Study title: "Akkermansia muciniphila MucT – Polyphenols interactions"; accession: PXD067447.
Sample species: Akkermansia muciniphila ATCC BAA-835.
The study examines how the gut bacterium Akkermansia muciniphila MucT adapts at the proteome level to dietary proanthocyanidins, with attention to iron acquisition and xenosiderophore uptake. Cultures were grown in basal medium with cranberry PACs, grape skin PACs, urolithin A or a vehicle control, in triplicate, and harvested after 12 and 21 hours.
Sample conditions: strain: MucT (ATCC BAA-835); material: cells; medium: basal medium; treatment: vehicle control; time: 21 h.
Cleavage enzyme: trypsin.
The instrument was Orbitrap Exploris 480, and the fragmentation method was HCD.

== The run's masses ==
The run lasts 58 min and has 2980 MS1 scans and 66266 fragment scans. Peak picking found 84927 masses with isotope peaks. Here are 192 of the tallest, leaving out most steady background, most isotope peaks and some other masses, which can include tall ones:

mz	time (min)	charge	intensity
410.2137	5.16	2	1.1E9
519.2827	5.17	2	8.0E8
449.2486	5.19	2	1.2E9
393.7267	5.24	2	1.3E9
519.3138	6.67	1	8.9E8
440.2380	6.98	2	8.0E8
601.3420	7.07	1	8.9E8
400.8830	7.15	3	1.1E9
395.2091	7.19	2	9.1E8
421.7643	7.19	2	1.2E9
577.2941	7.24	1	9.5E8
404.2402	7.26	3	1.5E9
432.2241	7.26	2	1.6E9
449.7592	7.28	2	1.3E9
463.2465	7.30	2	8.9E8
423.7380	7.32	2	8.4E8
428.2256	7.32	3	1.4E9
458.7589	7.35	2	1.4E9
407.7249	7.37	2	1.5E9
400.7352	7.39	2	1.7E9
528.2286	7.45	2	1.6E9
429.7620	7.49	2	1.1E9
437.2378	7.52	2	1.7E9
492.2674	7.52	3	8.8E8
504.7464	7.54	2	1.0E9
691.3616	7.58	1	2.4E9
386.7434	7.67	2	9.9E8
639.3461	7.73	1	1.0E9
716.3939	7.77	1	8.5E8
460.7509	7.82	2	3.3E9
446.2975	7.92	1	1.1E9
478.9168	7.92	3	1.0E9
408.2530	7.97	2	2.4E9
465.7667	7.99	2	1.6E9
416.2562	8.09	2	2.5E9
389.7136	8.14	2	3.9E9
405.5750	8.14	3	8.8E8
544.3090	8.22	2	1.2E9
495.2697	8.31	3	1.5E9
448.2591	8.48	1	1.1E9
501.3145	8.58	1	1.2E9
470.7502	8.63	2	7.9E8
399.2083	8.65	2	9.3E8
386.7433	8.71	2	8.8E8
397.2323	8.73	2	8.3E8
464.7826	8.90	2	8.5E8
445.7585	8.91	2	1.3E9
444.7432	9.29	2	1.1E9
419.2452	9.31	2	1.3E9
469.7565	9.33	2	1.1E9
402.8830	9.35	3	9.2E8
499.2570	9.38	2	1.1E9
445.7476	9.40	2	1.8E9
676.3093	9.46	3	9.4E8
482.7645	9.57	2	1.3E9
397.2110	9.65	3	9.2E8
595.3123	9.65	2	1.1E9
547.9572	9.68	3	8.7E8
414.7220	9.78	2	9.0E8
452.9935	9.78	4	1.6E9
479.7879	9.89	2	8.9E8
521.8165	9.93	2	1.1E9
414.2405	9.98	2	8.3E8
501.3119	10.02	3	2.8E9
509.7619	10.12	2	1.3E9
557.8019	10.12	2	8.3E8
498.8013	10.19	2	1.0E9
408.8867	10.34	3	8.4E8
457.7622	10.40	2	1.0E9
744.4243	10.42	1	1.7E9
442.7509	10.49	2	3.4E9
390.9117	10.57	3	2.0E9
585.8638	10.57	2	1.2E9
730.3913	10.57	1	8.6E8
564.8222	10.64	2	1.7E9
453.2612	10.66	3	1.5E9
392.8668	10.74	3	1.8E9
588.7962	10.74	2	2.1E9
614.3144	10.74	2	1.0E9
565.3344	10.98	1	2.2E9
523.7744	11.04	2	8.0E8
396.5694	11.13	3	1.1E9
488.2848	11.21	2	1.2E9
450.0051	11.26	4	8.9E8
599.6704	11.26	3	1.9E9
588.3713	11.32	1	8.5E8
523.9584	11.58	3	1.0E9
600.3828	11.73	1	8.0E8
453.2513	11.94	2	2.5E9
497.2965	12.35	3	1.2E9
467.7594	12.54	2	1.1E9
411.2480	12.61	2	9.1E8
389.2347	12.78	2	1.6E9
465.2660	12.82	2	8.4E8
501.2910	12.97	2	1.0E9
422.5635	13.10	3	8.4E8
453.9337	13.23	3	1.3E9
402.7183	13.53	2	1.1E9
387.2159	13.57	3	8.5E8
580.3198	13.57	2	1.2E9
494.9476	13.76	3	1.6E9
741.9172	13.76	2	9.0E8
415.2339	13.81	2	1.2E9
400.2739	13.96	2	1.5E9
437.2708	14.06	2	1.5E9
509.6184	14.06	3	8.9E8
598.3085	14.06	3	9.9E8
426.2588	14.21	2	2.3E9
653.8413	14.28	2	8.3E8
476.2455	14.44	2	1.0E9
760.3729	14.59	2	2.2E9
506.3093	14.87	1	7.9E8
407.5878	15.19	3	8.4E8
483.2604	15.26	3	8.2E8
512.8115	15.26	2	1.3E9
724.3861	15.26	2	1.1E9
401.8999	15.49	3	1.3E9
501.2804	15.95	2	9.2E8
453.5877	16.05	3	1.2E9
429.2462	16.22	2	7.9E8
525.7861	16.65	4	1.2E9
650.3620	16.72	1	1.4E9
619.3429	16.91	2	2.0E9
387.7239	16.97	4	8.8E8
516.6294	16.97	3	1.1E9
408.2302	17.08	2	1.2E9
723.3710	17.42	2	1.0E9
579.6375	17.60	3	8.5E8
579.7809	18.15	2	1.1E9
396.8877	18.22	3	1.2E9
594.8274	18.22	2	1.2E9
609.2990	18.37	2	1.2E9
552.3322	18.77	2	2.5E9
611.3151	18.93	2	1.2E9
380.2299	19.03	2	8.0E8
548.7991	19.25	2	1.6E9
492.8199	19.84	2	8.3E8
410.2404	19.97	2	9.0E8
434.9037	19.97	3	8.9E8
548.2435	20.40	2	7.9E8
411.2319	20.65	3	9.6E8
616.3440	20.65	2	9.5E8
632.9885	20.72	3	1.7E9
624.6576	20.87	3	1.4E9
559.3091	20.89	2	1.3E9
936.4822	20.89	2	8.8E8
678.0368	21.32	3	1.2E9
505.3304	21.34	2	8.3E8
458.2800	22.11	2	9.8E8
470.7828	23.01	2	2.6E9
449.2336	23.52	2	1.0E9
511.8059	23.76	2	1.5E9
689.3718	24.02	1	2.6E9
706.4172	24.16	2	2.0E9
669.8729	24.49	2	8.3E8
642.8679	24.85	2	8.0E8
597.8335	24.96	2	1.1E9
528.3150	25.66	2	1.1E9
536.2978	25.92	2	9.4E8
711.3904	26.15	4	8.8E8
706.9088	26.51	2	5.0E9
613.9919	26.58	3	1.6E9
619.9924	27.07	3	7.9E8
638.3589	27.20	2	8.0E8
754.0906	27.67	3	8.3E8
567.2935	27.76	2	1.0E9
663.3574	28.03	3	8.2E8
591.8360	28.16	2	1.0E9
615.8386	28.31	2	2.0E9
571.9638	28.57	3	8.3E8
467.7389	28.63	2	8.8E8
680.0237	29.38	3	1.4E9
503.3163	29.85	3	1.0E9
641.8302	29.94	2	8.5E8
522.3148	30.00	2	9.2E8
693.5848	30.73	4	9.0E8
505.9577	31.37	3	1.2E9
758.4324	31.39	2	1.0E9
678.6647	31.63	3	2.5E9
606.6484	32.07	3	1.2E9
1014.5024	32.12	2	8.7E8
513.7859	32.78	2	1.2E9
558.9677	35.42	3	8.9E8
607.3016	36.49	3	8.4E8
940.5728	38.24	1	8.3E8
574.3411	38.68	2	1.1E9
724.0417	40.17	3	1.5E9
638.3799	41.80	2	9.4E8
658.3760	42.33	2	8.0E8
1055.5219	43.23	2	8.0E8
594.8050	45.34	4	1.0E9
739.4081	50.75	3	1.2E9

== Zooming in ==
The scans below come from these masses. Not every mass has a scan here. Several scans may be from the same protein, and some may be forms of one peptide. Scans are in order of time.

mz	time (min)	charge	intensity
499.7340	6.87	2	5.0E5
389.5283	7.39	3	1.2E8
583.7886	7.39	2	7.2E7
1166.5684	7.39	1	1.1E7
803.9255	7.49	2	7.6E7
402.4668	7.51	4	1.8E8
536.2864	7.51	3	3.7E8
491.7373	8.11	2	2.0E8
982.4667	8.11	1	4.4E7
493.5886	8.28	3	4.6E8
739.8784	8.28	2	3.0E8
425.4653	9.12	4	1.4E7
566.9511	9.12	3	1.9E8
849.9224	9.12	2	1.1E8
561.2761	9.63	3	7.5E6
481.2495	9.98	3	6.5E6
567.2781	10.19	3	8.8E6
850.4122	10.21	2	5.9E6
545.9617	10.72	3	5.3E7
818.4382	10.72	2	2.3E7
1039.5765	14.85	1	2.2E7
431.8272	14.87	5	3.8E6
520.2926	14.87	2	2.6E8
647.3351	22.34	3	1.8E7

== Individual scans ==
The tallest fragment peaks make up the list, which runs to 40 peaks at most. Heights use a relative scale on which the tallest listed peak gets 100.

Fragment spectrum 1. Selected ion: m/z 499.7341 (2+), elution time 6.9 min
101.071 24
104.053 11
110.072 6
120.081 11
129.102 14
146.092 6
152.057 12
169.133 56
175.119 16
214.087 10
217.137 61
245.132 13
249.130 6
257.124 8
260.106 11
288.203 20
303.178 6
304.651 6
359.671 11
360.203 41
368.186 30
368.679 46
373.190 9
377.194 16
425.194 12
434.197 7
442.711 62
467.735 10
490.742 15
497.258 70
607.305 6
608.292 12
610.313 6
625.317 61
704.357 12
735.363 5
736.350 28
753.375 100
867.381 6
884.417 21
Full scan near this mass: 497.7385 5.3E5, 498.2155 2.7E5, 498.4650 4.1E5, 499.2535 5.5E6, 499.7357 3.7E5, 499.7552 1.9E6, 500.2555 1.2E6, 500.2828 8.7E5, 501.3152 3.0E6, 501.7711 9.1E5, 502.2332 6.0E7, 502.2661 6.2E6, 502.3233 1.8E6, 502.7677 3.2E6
ID: FM[+15.9949]EENGKK (prob. 0.60)
From: Peptidyl-prolyl cis-trans isomerase (Amuc_1282, B2URM2), if the peptide is right
What each peak is: 129.10 [y1-H2O+] | 704.36 [y6+] | 120.08 [F immonium] | 104.05 [M immonium] | 467.74 [parent-CH4SO++]
Probably co-isolated: LMQQHGQR (2+), giving 175.12 [y1+] | 245.13 [b2+] | 303.18 [y2+] | 373.19 [b3+] | 497.26 [y4+] | 625.32 [y5+] | 753.38 [y6+] | 884.42 [y7+]

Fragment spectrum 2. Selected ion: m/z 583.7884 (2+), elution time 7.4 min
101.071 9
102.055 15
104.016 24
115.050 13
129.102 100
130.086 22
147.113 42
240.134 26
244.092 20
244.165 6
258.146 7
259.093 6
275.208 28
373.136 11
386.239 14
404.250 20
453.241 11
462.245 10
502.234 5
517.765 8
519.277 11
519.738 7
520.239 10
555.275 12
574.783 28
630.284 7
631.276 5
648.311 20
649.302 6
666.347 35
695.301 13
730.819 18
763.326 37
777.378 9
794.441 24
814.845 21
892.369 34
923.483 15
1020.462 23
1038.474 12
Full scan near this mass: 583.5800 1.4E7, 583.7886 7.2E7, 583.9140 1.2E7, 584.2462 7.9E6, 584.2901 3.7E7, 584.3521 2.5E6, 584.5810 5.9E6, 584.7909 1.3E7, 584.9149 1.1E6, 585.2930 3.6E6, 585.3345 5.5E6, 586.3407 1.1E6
ID: GGEEKFDEKK (prob. 0.99)
From: Peptidyl-prolyl cis-trans isomerase (Amuc_1282, B2URM2)
What each peak is: 129.10 [y1-H2O+] | 147.11 [y1+] | 763.33 [b7+] | 666.35 [y5+] | 892.37 [b8+] | 275.21 [y2+] | 574.78 [parent-H2O++] | 240.13 [internal EK-H2O] | 794.44 [y6+] | 1020.46 [b9+] | 130.09 [y1-NH3+] | 404.25 [y3+] | 244.09 [b3+] | 923.48 [y7+] | 102.06 [E immonium] | 386.24 [y3-H2O+] | 115.05 [b2+] | 555.28 [y9++] | 373.14 [b4+] | 453.24 [y7-H2O++] | 519.28 [y4+] | 462.25 [y7++] | 520.24 [internal EKFD] | 517.77 [y8-H2O++] | 630.28 [b6-H2O+] | 258.15 [internal EK] | 259.09 [internal EE] | 631.28 [b6-NH3+]

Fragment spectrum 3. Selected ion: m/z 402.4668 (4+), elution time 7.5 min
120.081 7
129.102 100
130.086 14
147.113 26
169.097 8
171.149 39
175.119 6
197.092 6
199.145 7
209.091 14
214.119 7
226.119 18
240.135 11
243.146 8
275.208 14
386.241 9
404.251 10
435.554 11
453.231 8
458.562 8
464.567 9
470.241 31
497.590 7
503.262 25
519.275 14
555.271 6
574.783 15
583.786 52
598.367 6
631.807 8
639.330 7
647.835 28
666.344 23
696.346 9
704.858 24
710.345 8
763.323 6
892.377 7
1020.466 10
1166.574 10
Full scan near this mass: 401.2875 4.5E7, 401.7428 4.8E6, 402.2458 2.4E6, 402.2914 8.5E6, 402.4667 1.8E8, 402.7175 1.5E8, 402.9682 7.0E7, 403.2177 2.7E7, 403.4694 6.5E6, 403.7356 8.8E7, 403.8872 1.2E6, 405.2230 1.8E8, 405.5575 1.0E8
Compared with scan 2, this peptide measures about 440.28 Da heavier. The peaks in common include that scan's y1+, y2+, y3+, y4+, y5+ and y9++.
ID: VVNKGGEEKFDEKK (prob. 0.99)
From: Peptidyl-prolyl cis-trans isomerase (Amuc_1282, B2URM2)
What each peak is: 129.10 [y1-H2O+] | 583.79 [y10++] | 171.15 [a2+] | 470.24 [y12+++] | 647.84 [y11++] | 147.11 [y1+] | 503.26 [y13+++] | 704.86 [y12++] | 666.34 [y5+] | 574.78 [y10-H2O++] | 130.09 [y1-NH3+] | 275.21 [y2+] | 519.28 [y4+] | 1166.57 [y10+] | 404.25 [y3+] | 386.24 [y3-H2O+] | 696.35 [y12-NH3++] | 243.15 [internal NK] | 639.33 [y11-NH3++] | 214.12 [internal VN] | 120.08 [F immonium] | 199.15 [b2+] | 555.27 [y9++]

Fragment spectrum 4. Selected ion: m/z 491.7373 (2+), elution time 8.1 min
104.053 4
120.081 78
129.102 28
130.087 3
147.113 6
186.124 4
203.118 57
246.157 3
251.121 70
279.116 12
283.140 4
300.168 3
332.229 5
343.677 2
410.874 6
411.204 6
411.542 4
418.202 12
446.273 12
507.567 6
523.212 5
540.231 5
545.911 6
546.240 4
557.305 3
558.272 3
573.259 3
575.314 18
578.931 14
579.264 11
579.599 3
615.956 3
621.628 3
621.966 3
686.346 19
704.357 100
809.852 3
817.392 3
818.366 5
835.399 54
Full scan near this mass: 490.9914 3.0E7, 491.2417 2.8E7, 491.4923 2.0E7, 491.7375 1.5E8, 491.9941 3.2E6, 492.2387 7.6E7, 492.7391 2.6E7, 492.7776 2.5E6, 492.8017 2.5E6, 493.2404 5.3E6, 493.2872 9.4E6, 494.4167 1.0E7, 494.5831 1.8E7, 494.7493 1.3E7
ID: FMEENGKK (prob. 0.99)
From: Peptidyl-prolyl cis-trans isomerase (Amuc_1282, B2URM2)
What each peak is: 704.36 [y6+] | 120.08 [F immonium] | 251.12 [a2+] | 835.40 [y7+] | 129.10 [y1-H2O+] | 686.35 [y6-H2O+] | 575.31 [y5+] | 279.12 [b2+] | 446.27 [y4+] | 418.20 [y7++] | 147.11 [y1+] | 332.23 [y3+] | 104.05 [M immonium] | 186.12 [internal GK] | 130.09 [y1-NH3+] | 557.31 [y5-H2O+] | 817.39 [y7-H2O+] | 300.17 [internal NGK] | 343.68 [y6-H2O++]

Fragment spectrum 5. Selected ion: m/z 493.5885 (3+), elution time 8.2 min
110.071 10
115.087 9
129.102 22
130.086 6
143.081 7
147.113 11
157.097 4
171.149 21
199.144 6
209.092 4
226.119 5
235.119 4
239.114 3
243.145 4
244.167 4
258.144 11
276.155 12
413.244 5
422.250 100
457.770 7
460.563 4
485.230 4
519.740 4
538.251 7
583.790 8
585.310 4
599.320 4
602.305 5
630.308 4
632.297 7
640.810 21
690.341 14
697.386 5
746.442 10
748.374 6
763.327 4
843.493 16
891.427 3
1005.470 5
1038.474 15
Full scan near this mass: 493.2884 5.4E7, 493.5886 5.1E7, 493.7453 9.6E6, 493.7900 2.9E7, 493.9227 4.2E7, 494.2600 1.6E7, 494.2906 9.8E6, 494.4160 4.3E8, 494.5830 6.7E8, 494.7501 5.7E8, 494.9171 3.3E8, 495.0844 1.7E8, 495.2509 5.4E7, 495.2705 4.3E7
Compared with scan 3, this peptide measures about 128.09 Da lighter. Shared peaks include that scan's b2+ and y1+. Shifted by that mass, divided by the ion's charge: scan 3's y3+ to 276.16 (y2+ here), y5+ to 538.25 (y4+ here), y10+ to 1038.47 (y9+ here), y10++ to 519.74 (y9++ here), y11++ to 583.79 (y10++ here).
ID: VVNKGGEEKFDEK (prob. 0.99)
From: Peptidyl-prolyl cis-trans isomerase (Amuc_1282, B2URM2)
What each peak is: 129.10 [y1-H2O+] | 171.15 [a2+] | 640.81 [y11++] | 1038.47 [y9+] | 690.34 [y12++] | 276.16 [y2+] | 147.11 [y1+] | 258.14 [y2-H2O+] | 583.79 [y10++] | 632.30 [y11-NH3++] | 538.25 [y4+] | 199.14 [b2+] | 130.09 [y1-NH3+] | 602.31 [b11++] | 243.15 [internal KGG] | 460.56 [y12+++] | 519.74 [y9++]

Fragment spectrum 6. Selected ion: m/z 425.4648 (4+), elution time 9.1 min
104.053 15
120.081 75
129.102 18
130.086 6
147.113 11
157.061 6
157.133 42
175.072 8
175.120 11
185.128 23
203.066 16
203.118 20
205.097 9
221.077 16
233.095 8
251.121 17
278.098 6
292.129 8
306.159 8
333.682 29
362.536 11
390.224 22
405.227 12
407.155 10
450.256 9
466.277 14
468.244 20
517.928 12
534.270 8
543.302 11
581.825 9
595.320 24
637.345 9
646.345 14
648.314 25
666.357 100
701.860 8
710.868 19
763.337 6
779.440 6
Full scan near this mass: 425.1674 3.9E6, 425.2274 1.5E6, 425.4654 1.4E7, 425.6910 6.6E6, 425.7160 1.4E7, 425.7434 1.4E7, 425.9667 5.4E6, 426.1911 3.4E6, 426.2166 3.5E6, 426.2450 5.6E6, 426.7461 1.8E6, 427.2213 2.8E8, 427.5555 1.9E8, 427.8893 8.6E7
ID: FMEENGKKEGVTTTK (prob. 0.90)
From: Peptidyl-prolyl cis-trans isomerase (Amuc_1282, B2URM2)
What each peak is: 120.08 [F immonium] | 710.87 [y13++] | 129.10 [y1-H2O+] | 251.12 [a2+] | 104.05 [M immonium] | 646.35 [y12++] | 517.93 [y14+++] | 147.11 [y1+] | 450.26 [y4+] | 581.83 [y11++] | 637.35 [y12-H2O++] | 701.86 [y13-H2O++] | 130.09 [y1-NH3+]
Probably co-isolated: SDNEVMR (2+), giving 175.12 [y1+] | 203.07 [b2+] | 306.16 [y2+] | 405.23 [y3+] | 534.27 [y4+] | 648.31 [y5+] | 763.34 [y6+]

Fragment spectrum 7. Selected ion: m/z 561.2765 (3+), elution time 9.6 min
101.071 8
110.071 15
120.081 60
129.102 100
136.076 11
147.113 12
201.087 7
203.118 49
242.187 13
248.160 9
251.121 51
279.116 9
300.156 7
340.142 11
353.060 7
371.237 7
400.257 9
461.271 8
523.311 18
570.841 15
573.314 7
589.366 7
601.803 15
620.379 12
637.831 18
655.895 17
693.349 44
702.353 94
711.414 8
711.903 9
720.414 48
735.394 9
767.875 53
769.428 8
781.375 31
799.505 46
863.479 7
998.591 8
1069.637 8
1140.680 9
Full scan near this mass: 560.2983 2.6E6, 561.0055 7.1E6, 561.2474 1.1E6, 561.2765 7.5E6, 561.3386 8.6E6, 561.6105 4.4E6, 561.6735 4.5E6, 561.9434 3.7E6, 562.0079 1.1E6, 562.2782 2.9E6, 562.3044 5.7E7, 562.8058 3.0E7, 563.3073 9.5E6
Against scan 6, the neutral mass is about 17.02 Da lighter. Shared peaks include that scan's y1+. Moved by the same mass, divided by the ion's charge: that scan's y11++ to 573.31, y12++ to 637.83, y13++ to 702.35.
ID: FMEEN[-17.0265]GKKEGVTTTK (prob. 0.70)
From: Peptidyl-prolyl cis-trans isomerase (Amuc_1282, B2URM2), if the peptide is right
What each peak is: 129.10 [y1-H2O+] | 702.35 [y13++] | 120.08 [F immonium] | 767.88 [y14++] | 251.12 [a2+] | 693.35 [y13-H2O++] | 637.83 [y12++] | 147.11 [y1+] | 248.16 [y2+] | 279.12 [b2+] | 735.39 [y7+] | 863.48 [y8+] | 573.31 [y11++]

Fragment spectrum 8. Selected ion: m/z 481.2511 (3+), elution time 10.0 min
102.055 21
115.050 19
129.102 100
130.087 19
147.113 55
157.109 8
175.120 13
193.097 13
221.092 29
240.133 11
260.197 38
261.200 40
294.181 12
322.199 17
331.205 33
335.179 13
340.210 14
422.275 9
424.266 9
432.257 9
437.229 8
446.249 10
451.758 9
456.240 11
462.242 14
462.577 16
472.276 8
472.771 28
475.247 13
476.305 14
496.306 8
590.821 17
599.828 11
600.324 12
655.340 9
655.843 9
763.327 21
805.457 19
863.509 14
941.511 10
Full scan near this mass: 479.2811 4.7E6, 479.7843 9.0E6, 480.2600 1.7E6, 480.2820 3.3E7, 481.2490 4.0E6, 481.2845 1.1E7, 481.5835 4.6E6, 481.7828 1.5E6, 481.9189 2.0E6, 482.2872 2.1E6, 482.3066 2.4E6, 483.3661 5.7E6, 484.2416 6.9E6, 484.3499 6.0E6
Against scan 2, the neutral mass is about 275.17 Da heavier. Recurring here: that scan's b2+, b7+ and y1+. Shifted by that mass, divided by the ion's charge: scan 2's y5+ to 941.51 (y7+ here), y7++ to 599.83 (y9++ here).
ID: GGEEKFDEKKFK (prob. 0.99)
From: Peptidyl-prolyl cis-trans isomerase (Amuc_1282, B2URM2)
What each peak is: 129.10 [y1-H2O+] | 147.11 [y1+] | 331.21 [y5-H2O++] | 102.06 [E immonium] | 763.33 [b7+] | 130.09 [y1-NH3+] | 115.05 [b2+] | 590.82 [y9-H2O++] | 462.58 [y11+++ isotope] | 340.21 [y5++] | 462.24 [y11+++] | 475.25 [parent-H2O+++] | 294.18 [y2+] | 599.83 [y9++] | 941.51 [y7+] | 422.28 [y3+] | 655.34 [y10-H2O++] | 655.84 [y10-NH3++]

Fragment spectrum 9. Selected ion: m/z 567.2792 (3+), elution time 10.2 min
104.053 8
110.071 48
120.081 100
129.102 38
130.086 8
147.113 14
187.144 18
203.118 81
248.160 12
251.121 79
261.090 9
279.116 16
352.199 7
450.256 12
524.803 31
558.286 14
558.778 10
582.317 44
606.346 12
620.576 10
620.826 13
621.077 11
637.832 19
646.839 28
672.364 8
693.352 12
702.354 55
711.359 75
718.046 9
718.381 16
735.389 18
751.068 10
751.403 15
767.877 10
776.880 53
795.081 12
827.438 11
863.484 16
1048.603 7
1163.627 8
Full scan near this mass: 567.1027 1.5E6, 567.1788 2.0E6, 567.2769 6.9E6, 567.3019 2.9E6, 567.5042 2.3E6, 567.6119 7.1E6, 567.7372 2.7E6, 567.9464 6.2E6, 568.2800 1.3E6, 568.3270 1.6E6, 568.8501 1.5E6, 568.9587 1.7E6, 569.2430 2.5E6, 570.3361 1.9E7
Against scan 6, the neutral mass is about 0.99 Da heavier. Shared peaks include scan 6's y1+ and y4+. Moved by the same mass, divided by the ion's charge: that scan's y11++ to 582.32, y12++ to 646.84, y13++ to 711.36.
ID: FMEEN[+0.9840]GKKEGVTTTK (prob. 0.99)
From: Peptidyl-prolyl cis-trans isomerase (Amuc_1282, B2URM2)
What each peak is: 120.08 [F immonium] | 251.12 [a2+] | 711.36 [y13++] | 702.35 [y13-H2O++] | 776.88 [y14++] | 582.32 [y11++] | 129.10 [y1-H2O+] | 524.80 [y10++] | 646.84 [y12++] | 637.83 [y12-H2O++] | 735.39 [y7+] | 279.12 [b2+] | 863.48 [y8+] | 147.11 [y1+] | 248.16 [y2+] | 450.26 [y4+] | 606.35 [y6+] | 767.88 [y14-H2O++] | 261.09 [internal ME] | 1163.63 [y11+] | 130.09 [y1-NH3+] | 104.05 [M immonium] | 1048.60 [y10+]

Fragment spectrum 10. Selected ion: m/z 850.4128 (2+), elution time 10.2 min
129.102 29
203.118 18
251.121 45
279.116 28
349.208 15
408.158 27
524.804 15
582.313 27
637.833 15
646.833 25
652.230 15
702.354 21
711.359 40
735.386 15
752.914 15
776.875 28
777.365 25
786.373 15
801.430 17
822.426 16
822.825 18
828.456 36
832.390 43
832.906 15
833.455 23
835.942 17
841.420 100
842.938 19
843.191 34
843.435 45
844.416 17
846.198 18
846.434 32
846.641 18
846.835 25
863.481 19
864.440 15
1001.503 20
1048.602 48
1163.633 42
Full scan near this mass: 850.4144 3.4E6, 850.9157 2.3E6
Same neutral mass as scan 9, at another charge and at about the same time. Recurring here: scan 9's y8+, y10+, y10++, y11+, y11++, y12++, y13++ and y14++.
ID: FMEEN[+0.9840]GKKEGVTTTK (prob. 0.99)
From: Peptidyl-prolyl cis-trans isomerase (Amuc_1282, B2URM2)
What each peak is: 841.42 [parent-H2O++] | 1048.60 [y10+] | 251.12 [a2+] | 1163.63 [y11+] | 711.36 [y13++] | 129.10 [y1-H2O+] | 776.88 [y14++] | 279.12 [b2+] | 408.16 [b3+] | 582.31 [y11++] | 646.83 [y12++] | 777.37 [b14++] | 702.35 [y13-H2O++] | 863.48 [y8+] | 637.83 [y12-H2O++] | 735.39 [y7+] | 349.21 [y3+] | 524.80 [y10++] | 652.23 [b5+]

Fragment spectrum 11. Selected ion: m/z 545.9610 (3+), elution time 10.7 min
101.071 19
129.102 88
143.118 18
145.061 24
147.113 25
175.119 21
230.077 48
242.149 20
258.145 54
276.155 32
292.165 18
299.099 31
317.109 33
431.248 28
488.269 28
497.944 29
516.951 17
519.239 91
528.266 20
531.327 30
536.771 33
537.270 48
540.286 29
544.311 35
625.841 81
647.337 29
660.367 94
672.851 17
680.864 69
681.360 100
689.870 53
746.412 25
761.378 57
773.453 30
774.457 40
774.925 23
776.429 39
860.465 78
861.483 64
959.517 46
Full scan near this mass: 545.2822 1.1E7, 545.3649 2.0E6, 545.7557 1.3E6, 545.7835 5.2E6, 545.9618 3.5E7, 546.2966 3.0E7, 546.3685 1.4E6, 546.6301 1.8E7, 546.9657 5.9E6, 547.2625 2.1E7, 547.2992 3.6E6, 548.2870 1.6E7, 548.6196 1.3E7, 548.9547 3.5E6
ID: SGLQYKVVNKGGEEK (prob. 0.99)
From: Peptidyl-prolyl cis-trans isomerase (Amuc_1282, B2URM2)
What each peak is: 681.36 [y12-NH3++] | 519.24 [y5+] | 129.10 [y1-H2O+] | 625.84 [y11++] | 680.86 [b13++] | 761.38 [y7+] | 258.15 [b3+] | 689.87 [y12++] | 959.52 [y9+] | 776.43 [b7+] | 544.31 [y10++] | 276.16 [y2+] | 497.94 [y13+++] | 647.34 [y6+] | 540.29 [parent-NH3+++] | 147.11 [y1+] | 746.41 [y13++] | 145.06 [b2+] | 774.93 [y14++] | 242.15 [internal LQ] | 101.07 [Q immonium] | 292.17 [internal YK] | 516.95 [y14+++]

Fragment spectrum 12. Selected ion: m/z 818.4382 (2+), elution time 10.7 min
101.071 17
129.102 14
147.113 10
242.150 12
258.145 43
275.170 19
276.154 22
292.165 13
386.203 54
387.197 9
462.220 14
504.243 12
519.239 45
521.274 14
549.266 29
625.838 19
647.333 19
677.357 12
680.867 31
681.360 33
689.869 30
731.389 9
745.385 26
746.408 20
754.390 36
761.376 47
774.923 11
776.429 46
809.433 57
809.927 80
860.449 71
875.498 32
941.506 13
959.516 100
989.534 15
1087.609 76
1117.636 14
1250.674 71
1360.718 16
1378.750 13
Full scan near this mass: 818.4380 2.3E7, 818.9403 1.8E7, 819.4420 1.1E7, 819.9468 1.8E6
Same neutral mass as scan 11, in a different charge state and at about the same time. The peaks in common include that scan's y5+, y6+, y7+, y9+, y11++, y12++, y13++ and y14++.
ID: SGLQYKVVNKGGEEK (prob. 0.99)
From: Peptidyl-prolyl cis-trans isomerase (Amuc_1282, B2URM2)
What each peak is: 959.52 [y9+] | 809.93 [parent-NH3++] | 1087.61 [y10+] | 1250.67 [y11+] | 860.45 [y8+] | 809.43 [parent-H2O++] | 386.20 [b4+] | 761.38 [y7+] | 776.43 [b7+] | 519.24 [y5+] | 258.15 [b3+] | 681.36 [y12-NH3++] | 875.50 [b8+] | 680.87 [b13++] | 689.87 [y12++] | 549.27 [b5+] | 745.39 [b14++] | 276.15 [y2+] | 746.41 [y13++] | 625.84 [y11++] | 647.33 [y6+] | 101.07 [Q immonium] | 1360.72 [b13+] | 989.53 [b9+] | 521.27 [a5+] | 462.22 [y4+] | 1117.64 [b10+] | 129.10 [y1-H2O+] | 292.17 [internal YK] | 941.51 [y9-H2O+] | 242.15 [internal LQ] | 677.36 [b6+] | 774.92 [y14++] | 147.11 [y1+]

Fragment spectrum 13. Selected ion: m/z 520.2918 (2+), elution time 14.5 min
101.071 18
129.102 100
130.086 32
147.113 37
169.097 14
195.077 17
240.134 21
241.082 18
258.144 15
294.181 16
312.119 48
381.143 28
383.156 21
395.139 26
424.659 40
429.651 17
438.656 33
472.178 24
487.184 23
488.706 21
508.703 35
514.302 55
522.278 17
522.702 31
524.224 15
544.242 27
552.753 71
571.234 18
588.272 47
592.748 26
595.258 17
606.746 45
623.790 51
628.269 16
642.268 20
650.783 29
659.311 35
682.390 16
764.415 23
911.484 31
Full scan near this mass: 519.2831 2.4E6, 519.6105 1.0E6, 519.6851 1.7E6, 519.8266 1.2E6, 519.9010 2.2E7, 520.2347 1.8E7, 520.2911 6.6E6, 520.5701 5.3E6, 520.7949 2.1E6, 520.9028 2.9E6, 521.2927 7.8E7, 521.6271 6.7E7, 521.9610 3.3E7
ID: KFKNPMFK (prob. 0.90)
From: Peptidyl-prolyl cis-trans isomerase (Amuc_1282, B2URM2)
What each peak is: 129.10 [y1-H2O+] | 147.11 [y1+] | 130.09 [y1-NH3+] | 911.48 [y7+] | 764.42 [y6+] | 522.28 [y4+] | 294.18 [y2+]

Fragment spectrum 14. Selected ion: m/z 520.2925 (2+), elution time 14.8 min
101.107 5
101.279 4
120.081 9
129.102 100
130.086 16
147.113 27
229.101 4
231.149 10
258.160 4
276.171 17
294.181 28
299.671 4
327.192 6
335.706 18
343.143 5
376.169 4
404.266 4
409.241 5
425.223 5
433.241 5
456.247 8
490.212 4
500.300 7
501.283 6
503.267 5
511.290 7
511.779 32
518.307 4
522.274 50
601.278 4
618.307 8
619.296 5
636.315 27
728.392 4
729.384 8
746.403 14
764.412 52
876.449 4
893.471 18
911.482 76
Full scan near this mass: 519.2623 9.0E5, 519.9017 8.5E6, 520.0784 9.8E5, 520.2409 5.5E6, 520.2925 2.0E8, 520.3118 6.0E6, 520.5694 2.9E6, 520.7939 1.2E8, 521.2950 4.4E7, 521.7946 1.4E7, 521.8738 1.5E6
The same precursor as scan 13 and at about the same time. The peaks in common include scan 13's y1+, y2+, y4+, y6+ and y7+.
ID: KFKNPMFK (prob. 0.99)
From: Peptidyl-prolyl cis-trans isomerase (Amuc_1282, B2URM2)
What each peak is: 129.10 [y1-H2O+] | 911.48 [y7+] | 764.41 [y6+] | 522.27 [y4+] | 511.78 [parent-NH3++] | 294.18 [y2+] | 147.11 [y1+] | 636.32 [y5+] | 893.47 [b7+] | 276.17 [b2+] | 130.09 [y1-NH3+] | 746.40 [b6+] | 120.08 [F immonium] | 729.38 [b6-NH3+] | 456.25 [y7++] | 511.29 [parent-H2O++] | 500.30 [b4-H2O+] | 501.28 [b4-NH3+] | 425.22 [y3+] | 101.11 [a1+] | 619.30 [y5-NH3+] | 343.14 [internal NPM] | 376.17 [internal PMF] | 728.39 [b6-H2O+] | 258.16 [b2-H2O+] | 876.45 [b7-NH3+] | 299.67 [b5-NH3++] | 518.31 [b4+] | 229.10 [internal PM] | 404.27 [b3+] | 490.21 [internal NPMF]

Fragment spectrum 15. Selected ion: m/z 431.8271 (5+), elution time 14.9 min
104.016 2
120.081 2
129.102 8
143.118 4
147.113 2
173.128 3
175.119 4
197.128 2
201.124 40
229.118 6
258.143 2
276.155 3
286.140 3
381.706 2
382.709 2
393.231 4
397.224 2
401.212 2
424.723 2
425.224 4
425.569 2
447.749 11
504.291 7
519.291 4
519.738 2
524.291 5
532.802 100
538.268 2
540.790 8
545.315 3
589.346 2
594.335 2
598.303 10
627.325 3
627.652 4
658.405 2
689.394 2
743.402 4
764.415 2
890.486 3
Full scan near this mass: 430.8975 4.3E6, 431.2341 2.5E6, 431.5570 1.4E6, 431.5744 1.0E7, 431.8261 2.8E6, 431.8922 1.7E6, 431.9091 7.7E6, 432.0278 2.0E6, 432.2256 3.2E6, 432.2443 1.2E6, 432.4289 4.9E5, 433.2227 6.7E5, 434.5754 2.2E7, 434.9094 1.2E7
Against scan 12, this peptide measures about 519.24 Da heavier. Shared peaks include that scan's b3+, y1+ and y2+.
ID: SGLQYKVVNKGGEEKFDEK (prob. 0.60)
From: Peptidyl-prolyl cis-trans isomerase (Amuc_1282, B2URM2), if the peptide is right
What each peak is: 129.10 [y1-H2O+] | 627.33 [b17+++] | 276.16 [y2+] | 258.14 [b3+] | 120.08 [F immonium] | 147.11 [y1+] | 519.74 [y9++]

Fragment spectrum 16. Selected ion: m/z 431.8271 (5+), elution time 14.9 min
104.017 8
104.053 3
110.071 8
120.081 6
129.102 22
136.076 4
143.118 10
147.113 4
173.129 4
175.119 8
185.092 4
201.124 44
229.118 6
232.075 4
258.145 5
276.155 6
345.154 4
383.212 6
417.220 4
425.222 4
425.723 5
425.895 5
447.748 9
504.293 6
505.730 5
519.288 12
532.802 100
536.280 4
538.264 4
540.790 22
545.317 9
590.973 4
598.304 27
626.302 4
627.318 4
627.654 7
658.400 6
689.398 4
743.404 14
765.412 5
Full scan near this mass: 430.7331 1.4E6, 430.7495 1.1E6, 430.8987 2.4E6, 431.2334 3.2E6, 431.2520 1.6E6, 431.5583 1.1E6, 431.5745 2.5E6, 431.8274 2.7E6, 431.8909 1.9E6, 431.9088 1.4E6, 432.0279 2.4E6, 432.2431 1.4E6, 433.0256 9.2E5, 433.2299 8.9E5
Against scan 12, the neutral mass is about 519.24 Da heavier. Shared peaks include that scan's b3+, y1+ and y2+.
ID: SGLQYKVVNKGGEEKFDEK (prob. 0.60)
From: Peptidyl-prolyl cis-trans isomerase (Amuc_1282, B2URM2), if the peptide is right
What each peak is: 129.10 [y1-H2O+] | 627.65 [b17+++ isotope] | 276.16 [y2+] | 120.08 [F immonium] | 258.15 [b3+] | 627.32 [b17+++] | 136.08 [Y immonium] | 147.11 [y1+] | 536.28 [y14+++]

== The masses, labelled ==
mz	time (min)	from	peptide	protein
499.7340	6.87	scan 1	FM[+15.9949]EENGKK (uncertain)	Peptidyl-prolyl cis-trans isomerase (B2URM2), if the peptide is right
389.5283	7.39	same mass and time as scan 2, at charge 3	GGEEKFDEKK	Peptidyl-prolyl cis-trans isomerase (B2URM2)
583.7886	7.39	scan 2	GGEEKFDEKK	Peptidyl-prolyl cis-trans isomerase (B2URM2)
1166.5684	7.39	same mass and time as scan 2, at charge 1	GGEEKFDEKK	Peptidyl-prolyl cis-trans isomerase (B2URM2)
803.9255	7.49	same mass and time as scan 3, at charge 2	VVNKGGEEKFDEKK	Peptidyl-prolyl cis-trans isomerase (B2URM2)
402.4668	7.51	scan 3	VVNKGGEEKFDEKK	Peptidyl-prolyl cis-trans isomerase (B2URM2)
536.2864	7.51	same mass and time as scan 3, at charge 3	VVNKGGEEKFDEKK	Peptidyl-prolyl cis-trans isomerase (B2URM2)
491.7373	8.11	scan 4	FMEENGKK	Peptidyl-prolyl cis-trans isomerase (B2URM2)
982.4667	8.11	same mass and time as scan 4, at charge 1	FMEENGKK	Peptidyl-prolyl cis-trans isomerase (B2URM2)
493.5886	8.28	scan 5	VVNKGGEEKFDEK	Peptidyl-prolyl cis-trans isomerase (B2URM2)
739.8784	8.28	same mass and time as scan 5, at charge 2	VVNKGGEEKFDEK	Peptidyl-prolyl cis-trans isomerase (B2URM2)
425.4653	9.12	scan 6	FMEENGKKEGVTTTK	Peptidyl-prolyl cis-trans isomerase (B2URM2)
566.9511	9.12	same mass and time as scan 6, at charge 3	FMEENGKKEGVTTTK	Peptidyl-prolyl cis-trans isomerase (B2URM2)
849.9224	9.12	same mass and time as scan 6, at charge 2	FMEENGKKEGVTTTK	Peptidyl-prolyl cis-trans isomerase (B2URM2)
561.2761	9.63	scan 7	FMEEN[-17.0265]GKKEGVTTTK (uncertain)	Peptidyl-prolyl cis-trans isomerase (B2URM2), if the peptide is right
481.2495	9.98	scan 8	GGEEKFDEKKFK	Peptidyl-prolyl cis-trans isomerase (B2URM2)
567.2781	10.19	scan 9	FMEEN[+0.9840]GKKEGVTTTK	Peptidyl-prolyl cis-trans isomerase (B2URM2)
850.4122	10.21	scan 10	FMEEN[+0.9840]GKKEGVTTTK	Peptidyl-prolyl cis-trans isomerase (B2URM2)
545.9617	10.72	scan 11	SGLQYKVVNKGGEEK	Peptidyl-prolyl cis-trans isomerase (B2URM2)
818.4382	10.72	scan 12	SGLQYKVVNKGGEEK	Peptidyl-prolyl cis-trans isomerase (B2URM2)
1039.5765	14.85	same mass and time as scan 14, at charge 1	KFKNPMFK	Peptidyl-prolyl cis-trans isomerase (B2URM2)
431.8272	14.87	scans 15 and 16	SGLQYKVVNKGGEEKFDEK (uncertain)	Peptidyl-prolyl cis-trans isomerase (B2URM2), if the peptide is right
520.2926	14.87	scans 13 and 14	KFKNPMFK	Peptidyl-prolyl cis-trans isomerase (B2URM2)
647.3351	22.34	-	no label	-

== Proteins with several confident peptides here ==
- Scans 2, 3, 4, 5, 6, 8, 9, 10, 11, 12, 13 and 14: 8 peptides of Peptidyl-prolyl cis-trans isomerase (Amuc_1282, B2URM2). These scans cover residues 128-169 of its 277 residues. Scans 1, 7, 15 and 16 may belong here too.